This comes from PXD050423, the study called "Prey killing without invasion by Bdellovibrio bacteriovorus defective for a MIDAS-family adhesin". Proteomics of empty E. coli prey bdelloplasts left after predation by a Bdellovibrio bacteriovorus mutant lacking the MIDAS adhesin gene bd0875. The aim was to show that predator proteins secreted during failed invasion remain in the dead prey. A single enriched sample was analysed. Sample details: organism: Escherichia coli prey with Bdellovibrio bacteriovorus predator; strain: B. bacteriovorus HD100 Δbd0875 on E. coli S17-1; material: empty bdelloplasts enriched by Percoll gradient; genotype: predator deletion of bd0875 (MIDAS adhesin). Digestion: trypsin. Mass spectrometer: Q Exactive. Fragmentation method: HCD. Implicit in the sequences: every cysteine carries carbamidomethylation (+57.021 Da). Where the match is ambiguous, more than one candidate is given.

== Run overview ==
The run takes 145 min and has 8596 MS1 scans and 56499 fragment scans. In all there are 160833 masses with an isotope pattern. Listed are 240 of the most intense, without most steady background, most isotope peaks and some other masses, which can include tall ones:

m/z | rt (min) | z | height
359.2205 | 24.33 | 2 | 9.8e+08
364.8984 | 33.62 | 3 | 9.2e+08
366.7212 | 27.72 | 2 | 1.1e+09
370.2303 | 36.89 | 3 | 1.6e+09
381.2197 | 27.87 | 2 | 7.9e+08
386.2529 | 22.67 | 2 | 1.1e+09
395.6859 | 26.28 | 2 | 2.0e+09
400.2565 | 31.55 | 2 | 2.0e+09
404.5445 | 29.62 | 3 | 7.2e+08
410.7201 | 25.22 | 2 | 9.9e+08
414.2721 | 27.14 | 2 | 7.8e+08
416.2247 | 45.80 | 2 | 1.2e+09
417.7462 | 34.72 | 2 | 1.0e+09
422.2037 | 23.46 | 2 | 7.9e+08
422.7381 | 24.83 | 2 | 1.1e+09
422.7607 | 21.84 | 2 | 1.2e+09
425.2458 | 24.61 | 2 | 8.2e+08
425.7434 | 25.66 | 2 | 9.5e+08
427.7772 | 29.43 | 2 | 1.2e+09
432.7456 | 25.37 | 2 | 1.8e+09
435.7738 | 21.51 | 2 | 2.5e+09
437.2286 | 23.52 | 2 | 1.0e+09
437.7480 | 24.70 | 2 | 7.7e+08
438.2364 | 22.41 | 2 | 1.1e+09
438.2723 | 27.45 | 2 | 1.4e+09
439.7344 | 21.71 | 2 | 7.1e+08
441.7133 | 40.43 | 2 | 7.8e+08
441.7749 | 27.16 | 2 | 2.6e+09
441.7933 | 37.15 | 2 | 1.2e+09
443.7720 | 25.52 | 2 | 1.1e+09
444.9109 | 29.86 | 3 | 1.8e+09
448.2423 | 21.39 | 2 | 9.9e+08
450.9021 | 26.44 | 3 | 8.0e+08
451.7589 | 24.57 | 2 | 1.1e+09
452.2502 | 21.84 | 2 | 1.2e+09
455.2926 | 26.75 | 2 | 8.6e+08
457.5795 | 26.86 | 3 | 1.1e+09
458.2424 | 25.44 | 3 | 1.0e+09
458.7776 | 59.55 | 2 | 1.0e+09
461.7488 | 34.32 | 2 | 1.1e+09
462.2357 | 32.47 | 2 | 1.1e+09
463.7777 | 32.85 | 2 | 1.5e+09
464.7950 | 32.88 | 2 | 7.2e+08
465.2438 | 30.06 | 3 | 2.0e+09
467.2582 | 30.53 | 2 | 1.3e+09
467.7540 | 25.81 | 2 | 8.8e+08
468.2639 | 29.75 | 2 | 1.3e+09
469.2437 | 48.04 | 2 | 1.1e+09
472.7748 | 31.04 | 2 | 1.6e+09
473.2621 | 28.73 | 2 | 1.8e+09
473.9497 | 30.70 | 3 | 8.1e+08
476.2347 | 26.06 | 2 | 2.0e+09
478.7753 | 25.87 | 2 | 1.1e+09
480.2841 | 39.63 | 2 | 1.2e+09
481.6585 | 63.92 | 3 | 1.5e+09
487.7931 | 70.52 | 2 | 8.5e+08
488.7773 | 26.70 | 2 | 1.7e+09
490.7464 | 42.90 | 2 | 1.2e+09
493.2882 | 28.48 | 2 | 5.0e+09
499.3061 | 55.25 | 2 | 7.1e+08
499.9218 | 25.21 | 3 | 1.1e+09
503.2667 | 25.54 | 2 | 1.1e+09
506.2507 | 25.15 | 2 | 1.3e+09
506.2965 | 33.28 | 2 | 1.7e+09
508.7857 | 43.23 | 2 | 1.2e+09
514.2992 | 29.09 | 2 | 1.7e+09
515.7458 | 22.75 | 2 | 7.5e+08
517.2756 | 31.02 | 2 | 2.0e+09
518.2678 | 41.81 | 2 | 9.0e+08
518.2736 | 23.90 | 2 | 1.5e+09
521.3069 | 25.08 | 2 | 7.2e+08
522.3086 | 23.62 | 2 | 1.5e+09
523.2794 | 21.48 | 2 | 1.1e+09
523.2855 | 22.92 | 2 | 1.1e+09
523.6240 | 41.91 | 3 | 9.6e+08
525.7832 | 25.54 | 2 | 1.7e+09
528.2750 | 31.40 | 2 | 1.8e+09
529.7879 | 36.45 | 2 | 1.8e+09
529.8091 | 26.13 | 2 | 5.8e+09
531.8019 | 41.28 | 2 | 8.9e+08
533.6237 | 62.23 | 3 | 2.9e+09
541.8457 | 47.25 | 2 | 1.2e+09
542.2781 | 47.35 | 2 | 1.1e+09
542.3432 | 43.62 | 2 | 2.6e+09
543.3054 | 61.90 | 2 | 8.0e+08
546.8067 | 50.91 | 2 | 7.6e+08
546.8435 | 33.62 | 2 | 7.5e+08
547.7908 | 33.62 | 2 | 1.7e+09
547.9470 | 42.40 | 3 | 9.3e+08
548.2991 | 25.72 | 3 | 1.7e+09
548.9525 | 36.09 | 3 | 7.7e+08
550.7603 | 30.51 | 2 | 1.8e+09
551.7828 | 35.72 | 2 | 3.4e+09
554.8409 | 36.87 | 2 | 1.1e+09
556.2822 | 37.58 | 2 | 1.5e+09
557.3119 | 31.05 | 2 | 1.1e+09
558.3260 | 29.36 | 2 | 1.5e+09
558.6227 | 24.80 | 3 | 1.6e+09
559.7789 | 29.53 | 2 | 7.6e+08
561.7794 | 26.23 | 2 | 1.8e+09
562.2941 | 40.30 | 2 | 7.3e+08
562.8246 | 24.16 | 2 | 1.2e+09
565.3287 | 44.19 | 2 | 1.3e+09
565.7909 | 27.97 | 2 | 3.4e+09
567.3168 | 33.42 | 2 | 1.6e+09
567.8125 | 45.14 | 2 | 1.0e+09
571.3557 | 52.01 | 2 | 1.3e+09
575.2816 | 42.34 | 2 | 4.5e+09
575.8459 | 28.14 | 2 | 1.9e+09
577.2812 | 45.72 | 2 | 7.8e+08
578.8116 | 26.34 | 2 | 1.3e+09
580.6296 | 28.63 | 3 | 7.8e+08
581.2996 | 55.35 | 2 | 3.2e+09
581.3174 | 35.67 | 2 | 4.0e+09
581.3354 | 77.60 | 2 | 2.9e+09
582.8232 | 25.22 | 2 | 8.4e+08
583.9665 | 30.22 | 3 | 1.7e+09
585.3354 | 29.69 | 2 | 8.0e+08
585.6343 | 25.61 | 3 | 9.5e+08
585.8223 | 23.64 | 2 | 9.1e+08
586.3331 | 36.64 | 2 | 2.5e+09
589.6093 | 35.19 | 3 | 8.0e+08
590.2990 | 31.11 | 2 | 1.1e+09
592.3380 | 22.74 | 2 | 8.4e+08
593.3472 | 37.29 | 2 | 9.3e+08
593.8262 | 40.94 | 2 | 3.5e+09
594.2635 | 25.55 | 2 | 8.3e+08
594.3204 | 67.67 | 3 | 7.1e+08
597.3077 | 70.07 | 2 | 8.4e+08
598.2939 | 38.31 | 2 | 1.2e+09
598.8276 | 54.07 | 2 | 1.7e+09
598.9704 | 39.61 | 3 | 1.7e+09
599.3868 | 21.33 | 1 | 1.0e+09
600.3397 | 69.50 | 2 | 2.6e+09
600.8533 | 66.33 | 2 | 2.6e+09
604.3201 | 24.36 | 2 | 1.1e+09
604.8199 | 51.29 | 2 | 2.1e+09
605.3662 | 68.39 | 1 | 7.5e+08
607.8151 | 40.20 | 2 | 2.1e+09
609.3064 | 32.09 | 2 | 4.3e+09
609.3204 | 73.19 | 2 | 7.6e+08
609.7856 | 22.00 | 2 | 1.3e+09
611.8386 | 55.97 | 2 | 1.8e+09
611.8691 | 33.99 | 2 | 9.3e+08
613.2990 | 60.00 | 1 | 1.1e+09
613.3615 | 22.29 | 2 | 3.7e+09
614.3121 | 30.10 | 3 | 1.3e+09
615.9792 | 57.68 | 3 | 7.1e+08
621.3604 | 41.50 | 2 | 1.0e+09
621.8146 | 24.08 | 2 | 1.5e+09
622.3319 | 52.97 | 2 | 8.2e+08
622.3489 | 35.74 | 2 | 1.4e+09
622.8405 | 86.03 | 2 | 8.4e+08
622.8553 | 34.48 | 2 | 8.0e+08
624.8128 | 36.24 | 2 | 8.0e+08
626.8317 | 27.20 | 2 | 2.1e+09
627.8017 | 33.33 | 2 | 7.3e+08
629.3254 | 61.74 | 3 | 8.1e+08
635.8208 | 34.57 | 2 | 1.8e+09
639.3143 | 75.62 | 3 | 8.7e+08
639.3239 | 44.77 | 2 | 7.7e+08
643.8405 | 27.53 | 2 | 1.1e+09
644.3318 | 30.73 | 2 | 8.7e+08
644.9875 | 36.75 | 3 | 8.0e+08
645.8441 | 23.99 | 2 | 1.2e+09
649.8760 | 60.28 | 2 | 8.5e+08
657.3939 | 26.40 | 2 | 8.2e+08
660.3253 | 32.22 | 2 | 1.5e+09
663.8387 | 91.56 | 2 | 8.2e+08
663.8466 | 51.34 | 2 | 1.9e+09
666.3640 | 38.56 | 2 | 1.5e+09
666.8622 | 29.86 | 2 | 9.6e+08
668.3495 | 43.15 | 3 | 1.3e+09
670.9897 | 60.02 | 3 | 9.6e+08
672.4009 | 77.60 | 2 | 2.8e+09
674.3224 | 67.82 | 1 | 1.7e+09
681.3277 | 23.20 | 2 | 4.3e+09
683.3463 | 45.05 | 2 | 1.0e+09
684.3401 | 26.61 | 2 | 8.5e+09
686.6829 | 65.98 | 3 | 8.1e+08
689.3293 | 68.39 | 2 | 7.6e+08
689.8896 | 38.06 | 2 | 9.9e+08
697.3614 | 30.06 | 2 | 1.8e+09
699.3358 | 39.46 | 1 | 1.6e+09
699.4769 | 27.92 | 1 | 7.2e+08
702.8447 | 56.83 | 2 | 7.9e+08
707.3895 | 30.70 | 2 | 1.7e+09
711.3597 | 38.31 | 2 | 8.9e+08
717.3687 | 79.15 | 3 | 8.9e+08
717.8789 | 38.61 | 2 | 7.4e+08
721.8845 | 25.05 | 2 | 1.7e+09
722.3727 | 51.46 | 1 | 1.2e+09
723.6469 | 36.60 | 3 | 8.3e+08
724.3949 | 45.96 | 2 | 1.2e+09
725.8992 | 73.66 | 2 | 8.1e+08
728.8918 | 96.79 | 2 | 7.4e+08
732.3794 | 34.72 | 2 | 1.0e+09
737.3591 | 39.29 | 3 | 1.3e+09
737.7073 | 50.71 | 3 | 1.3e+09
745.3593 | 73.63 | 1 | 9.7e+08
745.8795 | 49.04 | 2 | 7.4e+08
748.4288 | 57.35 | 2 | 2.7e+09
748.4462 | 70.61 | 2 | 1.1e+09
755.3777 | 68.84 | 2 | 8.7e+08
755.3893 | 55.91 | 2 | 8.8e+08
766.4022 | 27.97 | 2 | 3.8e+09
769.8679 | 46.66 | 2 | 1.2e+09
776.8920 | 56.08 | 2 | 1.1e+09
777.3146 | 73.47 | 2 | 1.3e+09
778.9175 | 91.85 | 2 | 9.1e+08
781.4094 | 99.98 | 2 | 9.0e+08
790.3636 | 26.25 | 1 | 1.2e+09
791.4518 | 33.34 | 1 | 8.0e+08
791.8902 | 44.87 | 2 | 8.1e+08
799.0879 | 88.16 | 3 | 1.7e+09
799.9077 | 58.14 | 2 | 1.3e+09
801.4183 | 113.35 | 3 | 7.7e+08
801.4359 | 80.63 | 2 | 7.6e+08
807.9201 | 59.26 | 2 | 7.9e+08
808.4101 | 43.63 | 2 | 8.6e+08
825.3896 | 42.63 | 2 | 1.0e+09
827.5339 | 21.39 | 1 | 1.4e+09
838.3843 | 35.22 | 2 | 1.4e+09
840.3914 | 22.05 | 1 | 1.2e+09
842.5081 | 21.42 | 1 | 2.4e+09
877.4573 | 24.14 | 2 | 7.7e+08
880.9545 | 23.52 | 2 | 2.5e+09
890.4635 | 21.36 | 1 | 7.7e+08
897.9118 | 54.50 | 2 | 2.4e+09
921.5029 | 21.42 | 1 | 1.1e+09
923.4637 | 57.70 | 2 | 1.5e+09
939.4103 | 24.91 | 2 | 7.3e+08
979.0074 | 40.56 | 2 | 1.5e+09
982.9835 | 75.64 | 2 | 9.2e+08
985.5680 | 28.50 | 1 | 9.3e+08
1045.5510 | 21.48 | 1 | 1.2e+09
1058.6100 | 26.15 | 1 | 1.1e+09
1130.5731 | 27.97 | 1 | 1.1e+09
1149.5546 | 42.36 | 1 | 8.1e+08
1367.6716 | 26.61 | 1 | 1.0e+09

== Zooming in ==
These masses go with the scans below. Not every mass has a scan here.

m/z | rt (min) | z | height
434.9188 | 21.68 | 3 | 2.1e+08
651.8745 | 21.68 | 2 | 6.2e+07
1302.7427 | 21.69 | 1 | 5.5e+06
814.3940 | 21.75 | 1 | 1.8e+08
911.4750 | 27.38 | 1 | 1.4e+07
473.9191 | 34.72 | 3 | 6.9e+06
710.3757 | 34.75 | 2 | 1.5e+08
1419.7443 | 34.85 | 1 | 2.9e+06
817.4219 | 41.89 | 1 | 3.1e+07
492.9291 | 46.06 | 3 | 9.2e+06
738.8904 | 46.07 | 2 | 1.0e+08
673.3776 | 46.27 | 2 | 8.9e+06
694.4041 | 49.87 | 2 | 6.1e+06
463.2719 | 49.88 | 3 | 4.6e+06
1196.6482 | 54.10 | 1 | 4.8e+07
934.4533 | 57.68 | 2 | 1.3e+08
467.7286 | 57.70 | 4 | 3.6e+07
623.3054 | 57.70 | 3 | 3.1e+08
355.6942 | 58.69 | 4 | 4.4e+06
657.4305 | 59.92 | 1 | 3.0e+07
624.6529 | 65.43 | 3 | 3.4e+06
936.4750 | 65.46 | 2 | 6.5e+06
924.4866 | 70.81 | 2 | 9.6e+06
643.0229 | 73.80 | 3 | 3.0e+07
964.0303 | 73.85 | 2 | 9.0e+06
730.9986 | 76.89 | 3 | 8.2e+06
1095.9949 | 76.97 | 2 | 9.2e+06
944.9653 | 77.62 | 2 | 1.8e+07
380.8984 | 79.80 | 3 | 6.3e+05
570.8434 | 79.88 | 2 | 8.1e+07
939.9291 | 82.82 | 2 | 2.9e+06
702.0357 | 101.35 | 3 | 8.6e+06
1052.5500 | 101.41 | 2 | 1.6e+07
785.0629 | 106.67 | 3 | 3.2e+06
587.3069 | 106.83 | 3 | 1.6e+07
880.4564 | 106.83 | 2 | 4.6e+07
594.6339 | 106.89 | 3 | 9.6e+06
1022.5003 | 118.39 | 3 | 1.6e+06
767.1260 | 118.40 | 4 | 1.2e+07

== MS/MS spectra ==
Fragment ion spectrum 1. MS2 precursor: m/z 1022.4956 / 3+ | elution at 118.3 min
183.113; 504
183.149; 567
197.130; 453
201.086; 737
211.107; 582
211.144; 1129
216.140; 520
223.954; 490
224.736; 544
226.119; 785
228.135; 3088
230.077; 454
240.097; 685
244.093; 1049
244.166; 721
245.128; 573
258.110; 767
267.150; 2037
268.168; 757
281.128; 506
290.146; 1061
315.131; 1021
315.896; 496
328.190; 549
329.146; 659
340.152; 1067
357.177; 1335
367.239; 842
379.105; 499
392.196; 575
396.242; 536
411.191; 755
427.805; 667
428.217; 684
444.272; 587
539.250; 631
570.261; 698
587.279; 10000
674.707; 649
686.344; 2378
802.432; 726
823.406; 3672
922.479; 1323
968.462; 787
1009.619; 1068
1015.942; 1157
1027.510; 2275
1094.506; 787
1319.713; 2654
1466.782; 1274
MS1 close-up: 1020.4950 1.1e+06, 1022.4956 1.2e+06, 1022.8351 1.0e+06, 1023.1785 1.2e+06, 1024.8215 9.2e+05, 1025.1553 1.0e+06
Best candidate: LNEAEQVLDMFGDHFGLNIVHVPAEDR (90%)
Identified fragments:
290.146 → y2
587.279 → y5
686.344 → y6
823.406 → y7
922.479 → y8
1319.713 → y12
1466.782 → y13
802.432 → y14^2
1027.510 → y18^2
228.135 → b2
357.177 → b3
428.217 → b4
570.261 → y5-NH3
211.107 → b2-NH3
340.152 → b3-NH3
411.191 → b4-NH3
539.250 → b5-H2O
197.130 → internal VP
201.086 → internal EA
240.097 → internal EQ-H2O
244.093 → internal NE
258.110 → internal EQ
268.168 → internal VPA
315.131 → internal NEA
328.190 → internal VLD
329.146 → internal AEQ

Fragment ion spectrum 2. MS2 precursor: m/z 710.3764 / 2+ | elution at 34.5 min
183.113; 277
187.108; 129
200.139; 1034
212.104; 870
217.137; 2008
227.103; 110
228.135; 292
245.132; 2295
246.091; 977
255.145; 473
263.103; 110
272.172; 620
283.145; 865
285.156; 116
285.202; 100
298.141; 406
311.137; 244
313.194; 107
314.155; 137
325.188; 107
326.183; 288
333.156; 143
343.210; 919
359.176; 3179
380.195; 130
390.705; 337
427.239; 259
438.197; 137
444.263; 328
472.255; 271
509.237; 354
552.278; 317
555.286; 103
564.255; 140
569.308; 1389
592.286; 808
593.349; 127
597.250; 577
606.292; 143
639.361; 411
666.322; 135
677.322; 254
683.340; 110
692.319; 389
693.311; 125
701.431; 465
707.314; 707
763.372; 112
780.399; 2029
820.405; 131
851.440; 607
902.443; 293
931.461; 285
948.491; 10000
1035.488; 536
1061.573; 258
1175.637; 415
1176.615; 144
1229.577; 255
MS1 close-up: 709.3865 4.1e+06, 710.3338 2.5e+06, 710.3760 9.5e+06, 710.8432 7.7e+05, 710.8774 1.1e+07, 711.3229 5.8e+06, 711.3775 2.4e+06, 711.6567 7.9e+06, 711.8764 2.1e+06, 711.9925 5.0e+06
Best candidate: LMNLPAPNPEAPR (99%)
Identified fragments:
272.172 → y2
343.210 → y3
683.340 → y6
780.399 → y7
390.705 → y7^2
1061.573 → y10
1175.637 → y11
245.132 → b2
359.176 → b3
472.255 → b4
569.308 → b5
851.440 → b8
948.491 → b9
255.145 → y2-NH3
326.183 → y3-NH3
666.322 → y6-NH3
763.372 → y7-NH3
552.278 → b5-NH3
931.461 → b9-NH3
217.137 → a2
444.263 → a4
200.139 → internal NL-CO
212.104 → internal PN
227.103 → internal PE
228.135 → internal NL
246.091 → internal MN
298.141 → internal PEA
325.188 → internal NLP
380.195 → internal PAPN
438.197 → internal PNPE
509.237 → internal PNPEA
606.292 → internal PAPNPE

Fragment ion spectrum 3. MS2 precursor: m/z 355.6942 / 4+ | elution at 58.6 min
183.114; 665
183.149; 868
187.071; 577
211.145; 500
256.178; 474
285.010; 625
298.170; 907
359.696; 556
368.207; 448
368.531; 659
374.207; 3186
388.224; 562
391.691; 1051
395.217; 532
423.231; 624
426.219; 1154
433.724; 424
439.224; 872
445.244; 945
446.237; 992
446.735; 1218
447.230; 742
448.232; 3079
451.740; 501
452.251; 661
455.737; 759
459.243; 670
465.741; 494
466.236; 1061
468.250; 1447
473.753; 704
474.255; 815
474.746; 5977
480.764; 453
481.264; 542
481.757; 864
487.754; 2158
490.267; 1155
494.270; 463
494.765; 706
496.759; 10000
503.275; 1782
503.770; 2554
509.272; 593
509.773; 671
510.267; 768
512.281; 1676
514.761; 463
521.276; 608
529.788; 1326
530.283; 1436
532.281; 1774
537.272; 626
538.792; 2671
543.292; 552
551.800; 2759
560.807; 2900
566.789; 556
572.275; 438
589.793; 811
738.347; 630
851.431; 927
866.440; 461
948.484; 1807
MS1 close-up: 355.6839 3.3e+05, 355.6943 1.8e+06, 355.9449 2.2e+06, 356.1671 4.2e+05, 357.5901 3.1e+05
Best candidate: LMNLPAPNPEAPR (75%); else something unlisted (25%)
Identified fragments:
426.219 → y8^2
474.746 → y9^2
851.431 → b8
948.484 → b9
465.741 → y9-H2O^2
466.236 → y9-NH3^2

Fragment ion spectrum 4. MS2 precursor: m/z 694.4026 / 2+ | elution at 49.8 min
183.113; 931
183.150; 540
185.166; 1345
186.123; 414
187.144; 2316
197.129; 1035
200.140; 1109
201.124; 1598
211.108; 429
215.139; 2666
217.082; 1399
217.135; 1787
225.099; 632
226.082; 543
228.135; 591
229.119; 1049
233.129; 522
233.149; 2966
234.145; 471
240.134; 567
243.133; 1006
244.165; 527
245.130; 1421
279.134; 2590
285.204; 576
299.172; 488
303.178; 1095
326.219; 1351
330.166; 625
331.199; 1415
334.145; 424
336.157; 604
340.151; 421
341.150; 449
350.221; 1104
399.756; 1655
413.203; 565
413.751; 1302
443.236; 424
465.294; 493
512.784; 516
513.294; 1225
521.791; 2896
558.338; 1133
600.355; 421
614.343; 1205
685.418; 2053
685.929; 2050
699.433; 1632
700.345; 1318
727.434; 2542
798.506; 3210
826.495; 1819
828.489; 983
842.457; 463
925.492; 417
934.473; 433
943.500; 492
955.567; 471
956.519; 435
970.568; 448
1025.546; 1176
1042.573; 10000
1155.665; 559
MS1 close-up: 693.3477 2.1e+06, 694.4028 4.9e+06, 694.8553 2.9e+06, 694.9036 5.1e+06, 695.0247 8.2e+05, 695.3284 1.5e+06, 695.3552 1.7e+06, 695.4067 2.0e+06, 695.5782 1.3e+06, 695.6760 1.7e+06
Best candidate: RKPTMLVTDLTL (99%)
Identified fragments:
233.149 → y2
285.204 → b2
614.343 → b5
727.434 → b6
826.495 → b7
413.751 → b7^2
1042.573 → b9
521.791 → b9^2
1155.665 → b10
215.139 → y2-H2O
465.294 → b4-H2O
1025.546 → b9-NH3
512.784 → b9-H2O^2
699.433 → a6
798.506 → a7
330.166 → internal TDL

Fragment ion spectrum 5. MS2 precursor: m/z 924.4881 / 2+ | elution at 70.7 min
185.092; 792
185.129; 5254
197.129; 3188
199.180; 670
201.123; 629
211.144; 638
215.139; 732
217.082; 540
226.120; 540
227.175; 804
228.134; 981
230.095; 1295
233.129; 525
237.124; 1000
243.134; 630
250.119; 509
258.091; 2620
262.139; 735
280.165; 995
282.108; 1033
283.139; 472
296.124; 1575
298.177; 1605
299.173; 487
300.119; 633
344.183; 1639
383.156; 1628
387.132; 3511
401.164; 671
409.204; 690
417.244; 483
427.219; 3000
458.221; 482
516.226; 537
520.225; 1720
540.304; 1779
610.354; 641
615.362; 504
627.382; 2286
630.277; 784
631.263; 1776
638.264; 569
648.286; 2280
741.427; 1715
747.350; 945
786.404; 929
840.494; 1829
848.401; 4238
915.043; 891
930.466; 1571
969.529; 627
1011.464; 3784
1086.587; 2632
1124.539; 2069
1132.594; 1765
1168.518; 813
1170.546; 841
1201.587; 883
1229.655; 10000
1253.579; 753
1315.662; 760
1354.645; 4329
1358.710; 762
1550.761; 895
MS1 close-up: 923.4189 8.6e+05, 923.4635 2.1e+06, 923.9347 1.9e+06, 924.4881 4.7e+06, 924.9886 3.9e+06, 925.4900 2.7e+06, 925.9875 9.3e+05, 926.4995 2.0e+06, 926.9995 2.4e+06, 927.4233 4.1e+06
Best candidate: IAIPVTELYTVQEEDK (99%)
Identified fragments:
262.139 → y2
520.225 → y4
648.286 → y5
747.350 → y6
848.401 → y7
1011.464 → y8
1124.539 → y9
1253.579 → y10
1354.645 → y11
1550.761 → y13
185.129 → b2
630.277 → y5-H2O
631.263 → y5-NH3
280.165 → internal PVT-H2O
298.177 → internal PVT
344.183 → internal TEL
427.219 → internal PVTE
540.304 → internal PVTEL

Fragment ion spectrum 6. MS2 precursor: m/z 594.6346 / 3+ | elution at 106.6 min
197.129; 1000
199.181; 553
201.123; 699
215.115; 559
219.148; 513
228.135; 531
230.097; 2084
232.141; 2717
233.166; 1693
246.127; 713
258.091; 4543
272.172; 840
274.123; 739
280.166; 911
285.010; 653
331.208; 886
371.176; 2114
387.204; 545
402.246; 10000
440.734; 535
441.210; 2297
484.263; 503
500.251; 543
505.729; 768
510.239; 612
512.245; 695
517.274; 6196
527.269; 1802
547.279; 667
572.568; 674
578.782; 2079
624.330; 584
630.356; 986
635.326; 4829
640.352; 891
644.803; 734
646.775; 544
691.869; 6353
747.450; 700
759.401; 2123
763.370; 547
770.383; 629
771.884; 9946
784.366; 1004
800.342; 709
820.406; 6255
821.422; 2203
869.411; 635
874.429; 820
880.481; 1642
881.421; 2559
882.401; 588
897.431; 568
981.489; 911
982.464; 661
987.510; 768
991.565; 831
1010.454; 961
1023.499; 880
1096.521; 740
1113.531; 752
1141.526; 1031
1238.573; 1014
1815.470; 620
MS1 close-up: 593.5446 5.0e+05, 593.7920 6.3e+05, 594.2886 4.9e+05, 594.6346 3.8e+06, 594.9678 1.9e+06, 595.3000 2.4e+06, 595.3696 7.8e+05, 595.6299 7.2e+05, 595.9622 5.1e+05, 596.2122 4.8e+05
Best candidate: none found

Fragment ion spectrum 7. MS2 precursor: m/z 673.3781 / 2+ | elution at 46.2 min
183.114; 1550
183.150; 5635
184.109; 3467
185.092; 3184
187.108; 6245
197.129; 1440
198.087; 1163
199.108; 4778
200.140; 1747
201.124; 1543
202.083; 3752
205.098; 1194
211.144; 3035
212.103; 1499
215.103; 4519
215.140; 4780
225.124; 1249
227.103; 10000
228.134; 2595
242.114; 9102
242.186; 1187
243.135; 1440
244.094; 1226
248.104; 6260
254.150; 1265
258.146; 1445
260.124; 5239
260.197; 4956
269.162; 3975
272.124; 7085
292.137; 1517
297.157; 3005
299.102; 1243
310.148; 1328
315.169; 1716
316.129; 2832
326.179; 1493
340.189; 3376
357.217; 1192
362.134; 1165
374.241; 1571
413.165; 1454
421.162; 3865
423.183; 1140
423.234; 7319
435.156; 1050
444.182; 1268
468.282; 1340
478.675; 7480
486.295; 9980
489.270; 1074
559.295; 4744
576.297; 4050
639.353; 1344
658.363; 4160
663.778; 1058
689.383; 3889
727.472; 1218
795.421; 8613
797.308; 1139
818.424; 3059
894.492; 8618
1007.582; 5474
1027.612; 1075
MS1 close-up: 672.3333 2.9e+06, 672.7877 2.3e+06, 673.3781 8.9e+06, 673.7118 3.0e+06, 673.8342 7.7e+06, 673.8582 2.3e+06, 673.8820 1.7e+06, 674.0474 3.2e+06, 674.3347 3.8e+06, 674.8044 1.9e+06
Best candidate: (+43.01)-FGANSVLKPEIK (35%); else something unlisted (65%)
Identified fragments:
260.197 → y2
486.295 → y4
727.472 → y6
1027.612 → y9
248.104 → b2
242.186 → y2-H2O
468.282 → y4-H2O

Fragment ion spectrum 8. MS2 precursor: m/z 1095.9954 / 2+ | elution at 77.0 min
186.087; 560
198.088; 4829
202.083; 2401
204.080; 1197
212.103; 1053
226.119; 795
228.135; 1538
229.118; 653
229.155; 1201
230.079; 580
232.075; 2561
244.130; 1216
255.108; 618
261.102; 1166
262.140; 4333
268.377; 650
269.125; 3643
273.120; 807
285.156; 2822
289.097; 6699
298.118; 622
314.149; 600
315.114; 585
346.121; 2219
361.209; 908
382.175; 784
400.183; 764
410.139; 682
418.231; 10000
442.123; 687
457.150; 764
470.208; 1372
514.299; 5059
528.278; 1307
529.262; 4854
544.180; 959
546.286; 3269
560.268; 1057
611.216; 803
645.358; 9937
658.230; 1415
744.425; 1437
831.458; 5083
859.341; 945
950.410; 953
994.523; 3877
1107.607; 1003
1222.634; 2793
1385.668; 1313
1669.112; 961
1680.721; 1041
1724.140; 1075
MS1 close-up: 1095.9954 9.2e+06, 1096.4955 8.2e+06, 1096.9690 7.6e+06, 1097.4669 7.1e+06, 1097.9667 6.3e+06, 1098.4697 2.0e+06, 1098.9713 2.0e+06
Best candidate: GACANSGGMYDIYSVVQGVDK (99%)
Identified fragments:
262.140 → y2
361.209 → y3
418.231 → y4
546.286 → y5
645.358 → y6
744.425 → y7
831.458 → y8
994.523 → y9
1107.607 → y10
1222.634 → y11
289.097 → b3
244.130 → y2-H2O
528.278 → y5-H2O
529.262 → y5-NH3
457.150 → b5-NH3
544.180 → b6-NH3
658.230 → b8-NH3
261.102 → a3
186.087 → internal AN
202.083 → internal NS
204.080 → internal AC-CO
228.135 → internal VQ
229.118 → internal DI
232.075 → internal AC
255.108 → internal ANS-H2O
273.120 → internal ANS
285.156 → internal VQG
346.121 → internal CAN
400.183 → internal QGVD
410.139 → internal MYD

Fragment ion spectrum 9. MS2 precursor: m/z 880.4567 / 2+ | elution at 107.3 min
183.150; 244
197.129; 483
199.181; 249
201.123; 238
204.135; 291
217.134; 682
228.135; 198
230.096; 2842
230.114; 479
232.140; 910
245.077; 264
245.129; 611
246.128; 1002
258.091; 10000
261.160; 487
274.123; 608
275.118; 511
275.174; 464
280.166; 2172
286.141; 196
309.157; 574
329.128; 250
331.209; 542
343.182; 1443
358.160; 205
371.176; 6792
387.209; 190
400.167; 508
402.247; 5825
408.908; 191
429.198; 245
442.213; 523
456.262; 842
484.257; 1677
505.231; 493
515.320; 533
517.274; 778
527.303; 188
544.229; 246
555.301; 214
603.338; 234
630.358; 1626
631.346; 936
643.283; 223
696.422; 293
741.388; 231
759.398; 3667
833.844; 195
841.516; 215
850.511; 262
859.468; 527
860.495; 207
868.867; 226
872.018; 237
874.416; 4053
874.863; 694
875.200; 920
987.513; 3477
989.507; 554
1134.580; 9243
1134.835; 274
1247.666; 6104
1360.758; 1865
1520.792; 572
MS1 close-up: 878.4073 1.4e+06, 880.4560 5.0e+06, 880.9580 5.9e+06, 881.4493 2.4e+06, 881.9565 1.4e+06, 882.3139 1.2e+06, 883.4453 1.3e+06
Best candidate: AAPCIIFIDEIDAVGR (99%)
Identified fragments:
232.140 → y2
331.209 → y3
402.247 → y4
517.274 → y5
630.358 → y6
759.398 → y7
874.416 → y8
987.513 → y9
1134.580 → y10
1247.666 → y11
1360.758 → y12
1520.792 → y13
400.167 → b4
741.388 → y7-H2O
429.198 → y8-NH3^2
228.135 → internal AVG
230.096 → internal PC-CO
245.077 → internal DE
246.128 → internal CI-CO
258.091 → internal PC
261.160 → internal IF
274.123 → internal CI
286.141 → internal DAV
329.128 → internal APC
358.160 → internal IDE
371.176 → internal PCI
387.209 → internal CII
442.213 → internal APCI
484.257 → internal PCII
505.231 → internal FIDE

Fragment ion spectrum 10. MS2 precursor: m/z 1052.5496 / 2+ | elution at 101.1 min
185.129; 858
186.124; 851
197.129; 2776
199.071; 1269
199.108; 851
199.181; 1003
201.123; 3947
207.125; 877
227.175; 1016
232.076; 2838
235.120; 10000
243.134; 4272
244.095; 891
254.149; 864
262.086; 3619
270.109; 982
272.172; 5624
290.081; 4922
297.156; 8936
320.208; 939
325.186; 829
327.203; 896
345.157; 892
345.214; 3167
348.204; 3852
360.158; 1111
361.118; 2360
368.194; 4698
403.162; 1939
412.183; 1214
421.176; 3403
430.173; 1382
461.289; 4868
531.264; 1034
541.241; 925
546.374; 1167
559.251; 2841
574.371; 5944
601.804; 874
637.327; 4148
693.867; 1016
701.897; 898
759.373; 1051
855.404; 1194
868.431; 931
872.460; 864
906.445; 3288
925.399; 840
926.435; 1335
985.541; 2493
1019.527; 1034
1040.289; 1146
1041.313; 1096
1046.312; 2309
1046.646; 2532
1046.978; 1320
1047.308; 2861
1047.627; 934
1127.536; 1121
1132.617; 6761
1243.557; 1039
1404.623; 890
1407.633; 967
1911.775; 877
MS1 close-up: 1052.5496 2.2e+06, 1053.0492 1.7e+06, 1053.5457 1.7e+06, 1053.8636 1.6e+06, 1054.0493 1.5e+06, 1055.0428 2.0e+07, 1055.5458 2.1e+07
Best candidate: LLPHIPADQFPAQALACEL (90%)
Identified fragments:
421.176 → y3
227.175 → b2
461.289 → b4
574.371 → b5
985.541 → b9
1132.617 → b10
243.134 → y2-H2O
403.162 → y3-H2O
199.181 → a2
546.374 → a5
297.156 → internal PAQ
345.157 → internal LAC
348.204 → internal LPH
361.118 → internal ACE
368.194 → internal PAQA
412.183 → internal PADQ
559.251 → internal PADQF

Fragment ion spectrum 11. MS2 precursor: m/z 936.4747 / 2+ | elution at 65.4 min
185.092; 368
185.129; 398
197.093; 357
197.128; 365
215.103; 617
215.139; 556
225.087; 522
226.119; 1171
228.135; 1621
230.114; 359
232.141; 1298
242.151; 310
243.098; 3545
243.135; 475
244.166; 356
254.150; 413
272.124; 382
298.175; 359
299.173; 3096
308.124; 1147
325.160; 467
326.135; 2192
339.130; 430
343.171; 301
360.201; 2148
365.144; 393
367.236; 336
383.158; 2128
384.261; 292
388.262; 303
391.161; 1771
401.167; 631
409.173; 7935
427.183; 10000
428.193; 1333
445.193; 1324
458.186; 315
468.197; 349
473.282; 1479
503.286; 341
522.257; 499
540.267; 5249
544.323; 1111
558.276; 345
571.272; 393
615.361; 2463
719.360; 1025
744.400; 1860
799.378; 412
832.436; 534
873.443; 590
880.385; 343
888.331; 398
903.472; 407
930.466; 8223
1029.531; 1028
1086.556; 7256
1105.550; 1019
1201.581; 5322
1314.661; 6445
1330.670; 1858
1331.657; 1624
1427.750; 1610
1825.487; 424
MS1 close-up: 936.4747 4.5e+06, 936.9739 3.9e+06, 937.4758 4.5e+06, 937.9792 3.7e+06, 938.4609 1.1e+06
Best candidate: (+26.02)-DTTTIIDGVGEEAAIQGR (85%); else something unlisted (15%)
Identified fragments:
232.141 → y2
360.201 → y3
473.282 → y4
544.323 → y5
615.361 → y6
744.400 → y7
873.443 → y8
930.466 → y9
1029.531 → y10
1086.556 → y11
1201.581 → y12
1314.661 → y13
1427.750 → y14
243.098 → b2
445.193 → b4
558.276 → b5
343.171 → y3-NH3
225.087 → b2-H2O
326.135 → b3-H2O
427.183 → b4-H2O
540.267 → b5-H2O
215.103 → a2
185.129 → internal AI
197.128 → internal TI-H2O
215.139 → internal TI
242.151 → internal IQ
272.124 → internal DGV
299.173 → internal IQG
401.167 → internal EEAA

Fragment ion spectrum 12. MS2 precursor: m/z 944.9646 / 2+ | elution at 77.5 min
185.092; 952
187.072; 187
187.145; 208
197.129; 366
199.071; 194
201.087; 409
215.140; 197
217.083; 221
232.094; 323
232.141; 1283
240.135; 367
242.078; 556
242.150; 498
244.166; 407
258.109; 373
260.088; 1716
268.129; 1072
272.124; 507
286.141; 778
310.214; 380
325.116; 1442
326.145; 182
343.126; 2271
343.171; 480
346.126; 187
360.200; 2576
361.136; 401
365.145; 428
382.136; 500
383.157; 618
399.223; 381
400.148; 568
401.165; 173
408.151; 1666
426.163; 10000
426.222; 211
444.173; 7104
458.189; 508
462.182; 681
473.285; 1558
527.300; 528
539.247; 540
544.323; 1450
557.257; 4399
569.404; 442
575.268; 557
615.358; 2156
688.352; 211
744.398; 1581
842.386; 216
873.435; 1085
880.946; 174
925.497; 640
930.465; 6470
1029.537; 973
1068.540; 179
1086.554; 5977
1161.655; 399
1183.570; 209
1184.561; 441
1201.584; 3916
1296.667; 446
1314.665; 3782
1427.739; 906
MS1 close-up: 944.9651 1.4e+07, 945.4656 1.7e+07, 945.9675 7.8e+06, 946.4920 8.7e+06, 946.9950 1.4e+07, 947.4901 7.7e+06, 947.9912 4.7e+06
Compared with scan 11, this peptide measures about 16.98 Da heavier. Recurring here: scan 11's y7, y8, y9, y10, y11, y12, y13 and y14. Shifted by that mass: that scan's b4 to 462.182, b5 to 575.268.
Best candidate: (+43.01)-DTTTIIDGVGEEAAIQGR (85%); else something unlisted (15%)
Identified fragments:
232.141 → y2
360.200 → y3
473.285 → y4
544.323 → y5
615.358 → y6
744.398 → y7
873.435 → y8
930.465 → y9
1029.537 → y10
1086.554 → y11
1201.584 → y12
1314.665 → y13
1427.739 → y14
260.088 → b2
361.136 → b3
462.182 → b4
575.268 → b5
688.352 → b6
343.171 → y3-NH3
527.300 → y5-NH3
1068.540 → y11-H2O
1183.570 → y12-H2O
1184.561 → y12-NH3
1296.667 → y13-H2O
242.078 → b2-H2O
343.126 → b3-H2O
444.173 → b4-H2O
557.257 → b5-H2O
842.386 → b8-H2O
232.094 → a2
187.072 → internal GE
187.145 → internal TI-CO
197.129 → internal TI-H2O
201.087 → internal EA
215.140 → internal TI
242.150 → internal IQ
272.124 → internal DGV
286.141 → internal IDG
399.223 → internal IIDG
401.165 → internal EEAA

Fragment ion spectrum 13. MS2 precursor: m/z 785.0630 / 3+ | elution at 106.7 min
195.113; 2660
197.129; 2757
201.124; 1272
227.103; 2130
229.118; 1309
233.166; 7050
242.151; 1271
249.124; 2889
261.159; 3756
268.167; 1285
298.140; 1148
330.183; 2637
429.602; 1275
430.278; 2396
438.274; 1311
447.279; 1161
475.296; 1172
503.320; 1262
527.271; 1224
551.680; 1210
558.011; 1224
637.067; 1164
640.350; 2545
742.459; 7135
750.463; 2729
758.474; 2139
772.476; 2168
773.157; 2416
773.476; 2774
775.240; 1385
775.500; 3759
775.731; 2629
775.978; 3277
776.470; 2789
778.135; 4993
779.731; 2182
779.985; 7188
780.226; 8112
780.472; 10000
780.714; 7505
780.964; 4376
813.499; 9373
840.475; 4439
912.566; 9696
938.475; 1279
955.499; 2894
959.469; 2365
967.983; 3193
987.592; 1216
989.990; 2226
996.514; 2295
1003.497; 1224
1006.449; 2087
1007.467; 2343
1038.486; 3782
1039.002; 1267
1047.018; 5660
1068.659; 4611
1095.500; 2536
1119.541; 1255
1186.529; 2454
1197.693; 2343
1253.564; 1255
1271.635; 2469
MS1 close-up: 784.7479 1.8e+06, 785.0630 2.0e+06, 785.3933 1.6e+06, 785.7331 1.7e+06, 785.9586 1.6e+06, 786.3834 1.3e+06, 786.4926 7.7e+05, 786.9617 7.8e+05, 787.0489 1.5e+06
Best candidate: FLSAPEAVEYGLVDSILTHRN + a sodium ion in place of a proton (+21.982 Da) (site open) (40%); else something unlisted (60%)
Identified fragments:
527.271 → y4
640.350 → y5
840.475 → y7
955.499 → y8
967.983 → y17^2
1003.497 → y18^2
1047.018 → y19^2
261.159 → b2
1186.529 → b11
938.475 → y8-NH3
959.469 → y17-NH3^2
1038.486 → y19-NH3^2
330.183 → b3-H2O
233.166 → a2

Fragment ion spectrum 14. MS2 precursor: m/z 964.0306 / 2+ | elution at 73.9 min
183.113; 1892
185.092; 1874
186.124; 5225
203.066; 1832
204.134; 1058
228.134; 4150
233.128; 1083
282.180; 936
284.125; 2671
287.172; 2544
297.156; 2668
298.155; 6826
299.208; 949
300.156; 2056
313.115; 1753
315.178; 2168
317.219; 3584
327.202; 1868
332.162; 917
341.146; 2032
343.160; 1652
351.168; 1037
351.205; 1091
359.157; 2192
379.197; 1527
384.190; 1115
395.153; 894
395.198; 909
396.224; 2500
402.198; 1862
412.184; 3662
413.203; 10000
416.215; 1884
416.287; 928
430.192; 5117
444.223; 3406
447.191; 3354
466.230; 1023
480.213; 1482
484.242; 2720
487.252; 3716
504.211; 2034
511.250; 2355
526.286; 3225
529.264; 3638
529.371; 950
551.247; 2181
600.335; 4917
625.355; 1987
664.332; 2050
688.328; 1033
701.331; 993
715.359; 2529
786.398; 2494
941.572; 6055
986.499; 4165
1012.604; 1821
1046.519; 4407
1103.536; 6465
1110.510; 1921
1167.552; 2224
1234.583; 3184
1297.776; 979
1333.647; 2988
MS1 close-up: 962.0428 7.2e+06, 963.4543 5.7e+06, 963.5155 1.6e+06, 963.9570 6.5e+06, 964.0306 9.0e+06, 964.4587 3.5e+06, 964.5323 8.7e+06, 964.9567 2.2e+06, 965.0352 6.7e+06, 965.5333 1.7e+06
Best candidate: WKEGEATLAPSLDLVGKI (99%)
Identified fragments:
317.219 → y3
416.287 → y4
529.371 → y5
941.572 → y9
1012.604 → y10
1297.776 → y13
315.178 → b2
444.223 → b3
701.331 → b6
986.499 → b9
299.208 → y3-H2O
298.155 → b2-NH3
Probable second peptide in the scan: DSVGAVVMGPYADLAEGM(+15.99)K/2 at m/z 963.45, with b2 203.066, y3 351.168, b4 359.157, b5 430.192, y4 480.213, b6 529.264, y5 551.247, y6 664.332, y10 1110.510

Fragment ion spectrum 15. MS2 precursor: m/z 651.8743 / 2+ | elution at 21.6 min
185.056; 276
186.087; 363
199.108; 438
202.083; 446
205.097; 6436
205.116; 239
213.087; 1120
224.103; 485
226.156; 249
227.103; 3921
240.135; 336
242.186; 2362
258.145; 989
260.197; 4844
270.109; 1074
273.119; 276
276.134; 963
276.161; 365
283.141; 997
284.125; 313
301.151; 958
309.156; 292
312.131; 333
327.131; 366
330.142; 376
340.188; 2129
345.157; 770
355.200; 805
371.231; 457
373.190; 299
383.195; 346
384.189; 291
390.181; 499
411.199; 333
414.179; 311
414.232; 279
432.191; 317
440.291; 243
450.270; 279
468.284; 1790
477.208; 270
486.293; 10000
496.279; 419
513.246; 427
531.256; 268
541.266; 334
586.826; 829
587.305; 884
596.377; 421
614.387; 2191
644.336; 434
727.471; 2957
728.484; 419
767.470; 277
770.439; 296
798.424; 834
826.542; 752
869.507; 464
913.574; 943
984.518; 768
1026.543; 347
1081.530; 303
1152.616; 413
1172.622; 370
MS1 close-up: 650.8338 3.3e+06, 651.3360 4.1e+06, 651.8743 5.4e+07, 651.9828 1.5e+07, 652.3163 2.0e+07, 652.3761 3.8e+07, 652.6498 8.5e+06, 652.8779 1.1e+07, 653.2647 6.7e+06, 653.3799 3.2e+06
Best candidate: FGANSVLKPEIK (99%)
Identified fragments:
260.197 → y2
486.293 → y4
614.387 → y5
727.471 → y6
826.542 → y7
913.574 → y8
205.097 → b2
276.134 → b3
390.181 → b4
477.208 → b5
242.186 → y2-H2O
371.231 → y3-H2O
468.284 → y4-H2O
596.377 → y5-H2O
186.087 → internal AN
199.108 → internal PE-CO
202.083 → internal NS
226.156 → internal KP
227.103 → internal PE
273.119 → internal ANS
283.141 → internal NSV-H2O
301.151 → internal NSV
330.142 → internal GANS
340.188 → internal PEI
355.200 → internal KPE

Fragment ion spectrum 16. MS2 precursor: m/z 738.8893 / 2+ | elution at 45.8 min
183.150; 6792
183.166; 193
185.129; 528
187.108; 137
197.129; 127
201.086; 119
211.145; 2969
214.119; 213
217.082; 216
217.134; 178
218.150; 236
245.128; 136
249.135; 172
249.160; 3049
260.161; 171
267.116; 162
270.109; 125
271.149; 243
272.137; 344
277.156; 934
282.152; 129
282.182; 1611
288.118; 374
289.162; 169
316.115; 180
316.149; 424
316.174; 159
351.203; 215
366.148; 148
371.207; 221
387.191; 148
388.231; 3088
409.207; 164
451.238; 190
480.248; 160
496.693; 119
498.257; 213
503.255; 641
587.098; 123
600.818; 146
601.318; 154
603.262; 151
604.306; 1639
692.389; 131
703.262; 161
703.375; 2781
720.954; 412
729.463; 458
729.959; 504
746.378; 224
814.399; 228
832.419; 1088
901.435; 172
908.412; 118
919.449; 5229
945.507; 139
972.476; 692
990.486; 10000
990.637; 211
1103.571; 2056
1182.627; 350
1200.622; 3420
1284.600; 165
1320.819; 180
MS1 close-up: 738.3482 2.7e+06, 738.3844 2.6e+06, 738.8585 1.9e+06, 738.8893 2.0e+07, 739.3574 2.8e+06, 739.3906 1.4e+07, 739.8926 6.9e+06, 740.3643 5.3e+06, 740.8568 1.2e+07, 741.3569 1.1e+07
Best candidate: YLPIASEVTDVNR (99%)
Identified fragments:
289.162 → y2
388.231 → y3
503.255 → y4
604.306 → y5
703.375 → y6
832.419 → y7
919.449 → y8
990.486 → y9
1103.571 → y10
1200.622 → y11
600.818 → y11^2
277.156 → b2
272.137 → y2-NH3
371.207 → y3-NH3
814.399 → y7-H2O
901.435 → y8-H2O
972.476 → y9-H2O
249.160 → a2
183.150 → internal LP-CO
185.129 → internal IA
211.145 → internal LP
214.119 → internal VN
217.082 → internal SE
270.109 → internal ASE-H2O
282.182 → internal PIA
288.118 → internal ASE
316.149 → internal SEV
387.191 → internal ASEV
498.257 → internal PIASE
601.318 → y11^2 M+1

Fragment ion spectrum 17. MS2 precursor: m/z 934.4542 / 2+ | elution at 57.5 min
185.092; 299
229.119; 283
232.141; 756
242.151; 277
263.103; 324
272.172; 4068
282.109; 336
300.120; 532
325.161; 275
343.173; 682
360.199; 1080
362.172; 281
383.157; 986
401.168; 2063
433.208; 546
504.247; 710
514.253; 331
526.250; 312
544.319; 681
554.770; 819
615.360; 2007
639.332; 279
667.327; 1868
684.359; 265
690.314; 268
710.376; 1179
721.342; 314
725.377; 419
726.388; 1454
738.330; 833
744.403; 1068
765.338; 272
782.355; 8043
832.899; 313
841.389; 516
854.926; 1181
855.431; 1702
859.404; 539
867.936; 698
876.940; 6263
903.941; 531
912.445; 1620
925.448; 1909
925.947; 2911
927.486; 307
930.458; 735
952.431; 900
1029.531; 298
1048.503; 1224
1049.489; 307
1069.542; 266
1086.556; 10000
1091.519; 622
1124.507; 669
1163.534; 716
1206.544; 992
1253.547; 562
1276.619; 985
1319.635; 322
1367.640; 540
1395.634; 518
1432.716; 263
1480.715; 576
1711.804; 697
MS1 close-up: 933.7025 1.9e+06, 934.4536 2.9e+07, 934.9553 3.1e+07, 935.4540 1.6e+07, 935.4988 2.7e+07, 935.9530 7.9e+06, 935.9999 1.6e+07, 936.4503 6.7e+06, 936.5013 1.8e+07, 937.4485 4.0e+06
Relative to scan 11, the neutral mass is about 4.04 Da lighter. The peaks in common include scan 11's y2, y3, y5, y6, y7, y9, y10 and y11.
Best candidate: DTTTIIDGVGEEAAIQGR plus a sodium ion in place of a proton (+21.982 Da), site not determined (90%)
Identified fragments:
232.141 → y2
360.199 → y3
544.319 → y5
615.360 → y6
744.403 → y7
930.458 → y9
1029.531 → y10
1086.556 → y11
725.377 → y14^2
876.940 → y17^2
782.355 → b7
1124.507 → b11
1253.547 → b12
1395.634 → b14
343.173 → y3-NH3
726.388 → y7-H2O
855.431 → y8-H2O
912.445 → y9-H2O
1069.542 → y11-NH3
1206.544 → y12-NH3
1319.635 → y13-NH3
1432.716 → y14-NH3
867.936 → y17-H2O^2
300.120 → b3-H2O
401.168 → b4-H2O
514.253 → b5-H2O
1367.640 → a14
925.448 → precursor-H2O^2
925.947 → precursor-NH3^2
242.151 → internal IQ

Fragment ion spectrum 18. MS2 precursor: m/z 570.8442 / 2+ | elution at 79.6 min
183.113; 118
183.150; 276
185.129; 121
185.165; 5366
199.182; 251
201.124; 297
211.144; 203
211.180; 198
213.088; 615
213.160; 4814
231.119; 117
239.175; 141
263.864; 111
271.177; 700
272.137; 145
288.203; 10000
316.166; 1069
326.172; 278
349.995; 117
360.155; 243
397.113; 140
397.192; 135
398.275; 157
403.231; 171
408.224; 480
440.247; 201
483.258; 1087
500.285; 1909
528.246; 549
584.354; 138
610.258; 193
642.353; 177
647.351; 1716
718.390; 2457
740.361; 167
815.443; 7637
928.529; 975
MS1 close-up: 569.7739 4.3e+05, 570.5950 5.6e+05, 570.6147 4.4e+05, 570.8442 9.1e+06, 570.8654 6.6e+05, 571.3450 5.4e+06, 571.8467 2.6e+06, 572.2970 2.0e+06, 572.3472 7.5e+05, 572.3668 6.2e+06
Best candidate: VLLPAFPDIR (99%)
Identified fragments:
288.203 → y2
403.231 → y3
500.285 → y4
647.351 → y5
718.390 → y6
815.443 → y7
408.224 → y7^2
928.529 → y8
213.160 → b2
271.177 → y2-NH3
483.258 → y4-NH3
185.165 → a2
183.150 → internal LP-CO
211.144 → internal LP
213.088 → internal PD
316.166 → internal PAF
326.172 → internal PDI
360.155 → internal FPD
528.246 → internal PAFPD

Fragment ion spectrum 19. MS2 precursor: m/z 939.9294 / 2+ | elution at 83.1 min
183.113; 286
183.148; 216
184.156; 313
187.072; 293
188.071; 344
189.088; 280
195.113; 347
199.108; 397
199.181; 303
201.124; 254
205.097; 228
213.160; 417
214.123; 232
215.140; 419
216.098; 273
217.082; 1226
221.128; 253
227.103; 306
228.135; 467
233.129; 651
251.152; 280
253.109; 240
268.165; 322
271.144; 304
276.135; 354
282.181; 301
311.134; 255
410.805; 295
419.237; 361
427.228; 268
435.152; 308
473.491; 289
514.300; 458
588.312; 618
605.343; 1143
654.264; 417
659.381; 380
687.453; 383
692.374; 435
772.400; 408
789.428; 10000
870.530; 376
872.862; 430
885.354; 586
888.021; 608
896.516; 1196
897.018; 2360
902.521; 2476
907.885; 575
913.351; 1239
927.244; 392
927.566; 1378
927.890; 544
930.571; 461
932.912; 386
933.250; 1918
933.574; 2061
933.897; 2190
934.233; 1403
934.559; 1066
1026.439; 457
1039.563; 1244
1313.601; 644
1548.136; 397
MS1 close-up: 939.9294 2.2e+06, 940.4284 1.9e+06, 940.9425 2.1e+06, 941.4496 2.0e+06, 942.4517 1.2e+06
Best candidate: (-17.03)-QFFDDGM(+15.99)HLPSPYGIR (90%)
Identified fragments:
605.343 → y5
692.374 → y6
789.428 → y7
902.521 → y8
1039.563 → y9
588.312 → y5-NH3
772.400 → y7-NH3
913.351 → b8-CH4SO
1026.439 → b9-CH4SO
435.152 → internal FDDG

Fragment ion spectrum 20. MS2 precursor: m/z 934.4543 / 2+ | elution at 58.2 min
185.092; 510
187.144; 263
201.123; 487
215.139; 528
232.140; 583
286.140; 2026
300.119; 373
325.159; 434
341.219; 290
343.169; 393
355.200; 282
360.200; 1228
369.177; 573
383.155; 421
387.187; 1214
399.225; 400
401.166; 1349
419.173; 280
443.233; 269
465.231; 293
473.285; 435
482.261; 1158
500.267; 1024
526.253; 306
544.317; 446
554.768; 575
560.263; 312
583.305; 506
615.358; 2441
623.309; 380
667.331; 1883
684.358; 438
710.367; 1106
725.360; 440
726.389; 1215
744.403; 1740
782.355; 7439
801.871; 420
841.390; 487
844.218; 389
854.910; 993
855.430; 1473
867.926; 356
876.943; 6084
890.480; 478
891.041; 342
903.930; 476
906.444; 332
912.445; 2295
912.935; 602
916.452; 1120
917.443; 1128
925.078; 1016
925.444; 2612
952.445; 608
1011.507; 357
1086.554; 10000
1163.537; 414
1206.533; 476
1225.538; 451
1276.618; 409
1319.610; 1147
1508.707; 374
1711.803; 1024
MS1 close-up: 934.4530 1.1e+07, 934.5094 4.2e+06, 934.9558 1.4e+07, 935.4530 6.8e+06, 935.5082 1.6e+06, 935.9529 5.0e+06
Best candidate: unassigned

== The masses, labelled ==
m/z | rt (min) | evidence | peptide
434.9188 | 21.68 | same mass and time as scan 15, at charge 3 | FGANSVLKPEIK
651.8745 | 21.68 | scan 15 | FGANSVLKPEIK
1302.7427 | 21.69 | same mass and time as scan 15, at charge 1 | FGANSVLKPEIK
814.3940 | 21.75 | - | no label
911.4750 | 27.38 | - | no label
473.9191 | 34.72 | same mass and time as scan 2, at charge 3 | LMNLPAPNPEAPR
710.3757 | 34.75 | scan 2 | LMNLPAPNPEAPR
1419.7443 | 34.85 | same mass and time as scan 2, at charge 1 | LMNLPAPNPEAPR
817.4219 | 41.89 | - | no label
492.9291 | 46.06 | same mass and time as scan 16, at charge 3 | YLPIASEVTDVNR
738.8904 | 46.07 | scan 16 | YLPIASEVTDVNR
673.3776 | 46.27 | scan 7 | (+43.01)-FGANSVLKPEIK (only a guess)
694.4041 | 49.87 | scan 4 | RKPTMLVTDLTL
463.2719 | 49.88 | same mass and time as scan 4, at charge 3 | RKPTMLVTDLTL
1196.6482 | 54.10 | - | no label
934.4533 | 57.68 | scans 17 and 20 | DTTTIIDGVGEEAAIQGR and a sodium ion in place of a proton (+21.982 Da), position not fixed by the fragments
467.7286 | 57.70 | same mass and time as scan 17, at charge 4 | DTTTIIDGVGEEAAIQGR with a sodium ion in place of a proton (+21.982 Da); the site is not settled
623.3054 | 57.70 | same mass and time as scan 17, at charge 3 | DTTTIIDGVGEEAAIQGR with a sodium ion in place of a proton (+21.982 Da); the site is not settled
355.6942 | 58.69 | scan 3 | LMNLPAPNPEAPR (uncertain)
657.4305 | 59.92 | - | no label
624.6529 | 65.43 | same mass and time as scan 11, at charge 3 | (+26.02)-DTTTIIDGVGEEAAIQGR
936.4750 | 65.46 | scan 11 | (+26.02)-DTTTIIDGVGEEAAIQGR
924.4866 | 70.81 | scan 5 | IAIPVTELYTVQEEDK
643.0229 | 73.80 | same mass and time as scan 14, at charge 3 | WKEGEATLAPSLDLVGKI
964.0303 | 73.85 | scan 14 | WKEGEATLAPSLDLVGKI
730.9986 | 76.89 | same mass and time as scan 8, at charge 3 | GACANSGGMYDIYSVVQGVDK
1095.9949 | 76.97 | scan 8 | GACANSGGMYDIYSVVQGVDK
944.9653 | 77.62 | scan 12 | (+43.01)-DTTTIIDGVGEEAAIQGR
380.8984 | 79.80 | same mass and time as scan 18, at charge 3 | VLLPAFPDIR
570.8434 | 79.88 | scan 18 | VLLPAFPDIR
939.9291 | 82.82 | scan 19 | (-17.03)-QFFDDGM(+15.99)HLPSPYGIR
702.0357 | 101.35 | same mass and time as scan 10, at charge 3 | LLPHIPADQFPAQALACEL
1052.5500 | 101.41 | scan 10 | LLPHIPADQFPAQALACEL
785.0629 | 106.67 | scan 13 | FLSAPEAVEYGLVDSILTHRN + a sodium ion in place of a proton (+21.982 Da) (site open) (only a guess)
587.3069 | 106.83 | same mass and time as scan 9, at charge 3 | AAPCIIFIDEIDAVGR
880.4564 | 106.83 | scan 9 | AAPCIIFIDEIDAVGR
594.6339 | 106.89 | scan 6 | no label
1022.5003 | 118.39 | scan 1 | LNEAEQVLDMFGDHFGLNIVHVPAEDR
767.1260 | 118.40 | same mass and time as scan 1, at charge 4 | LNEAEQVLDMFGDHFGLNIVHVPAEDR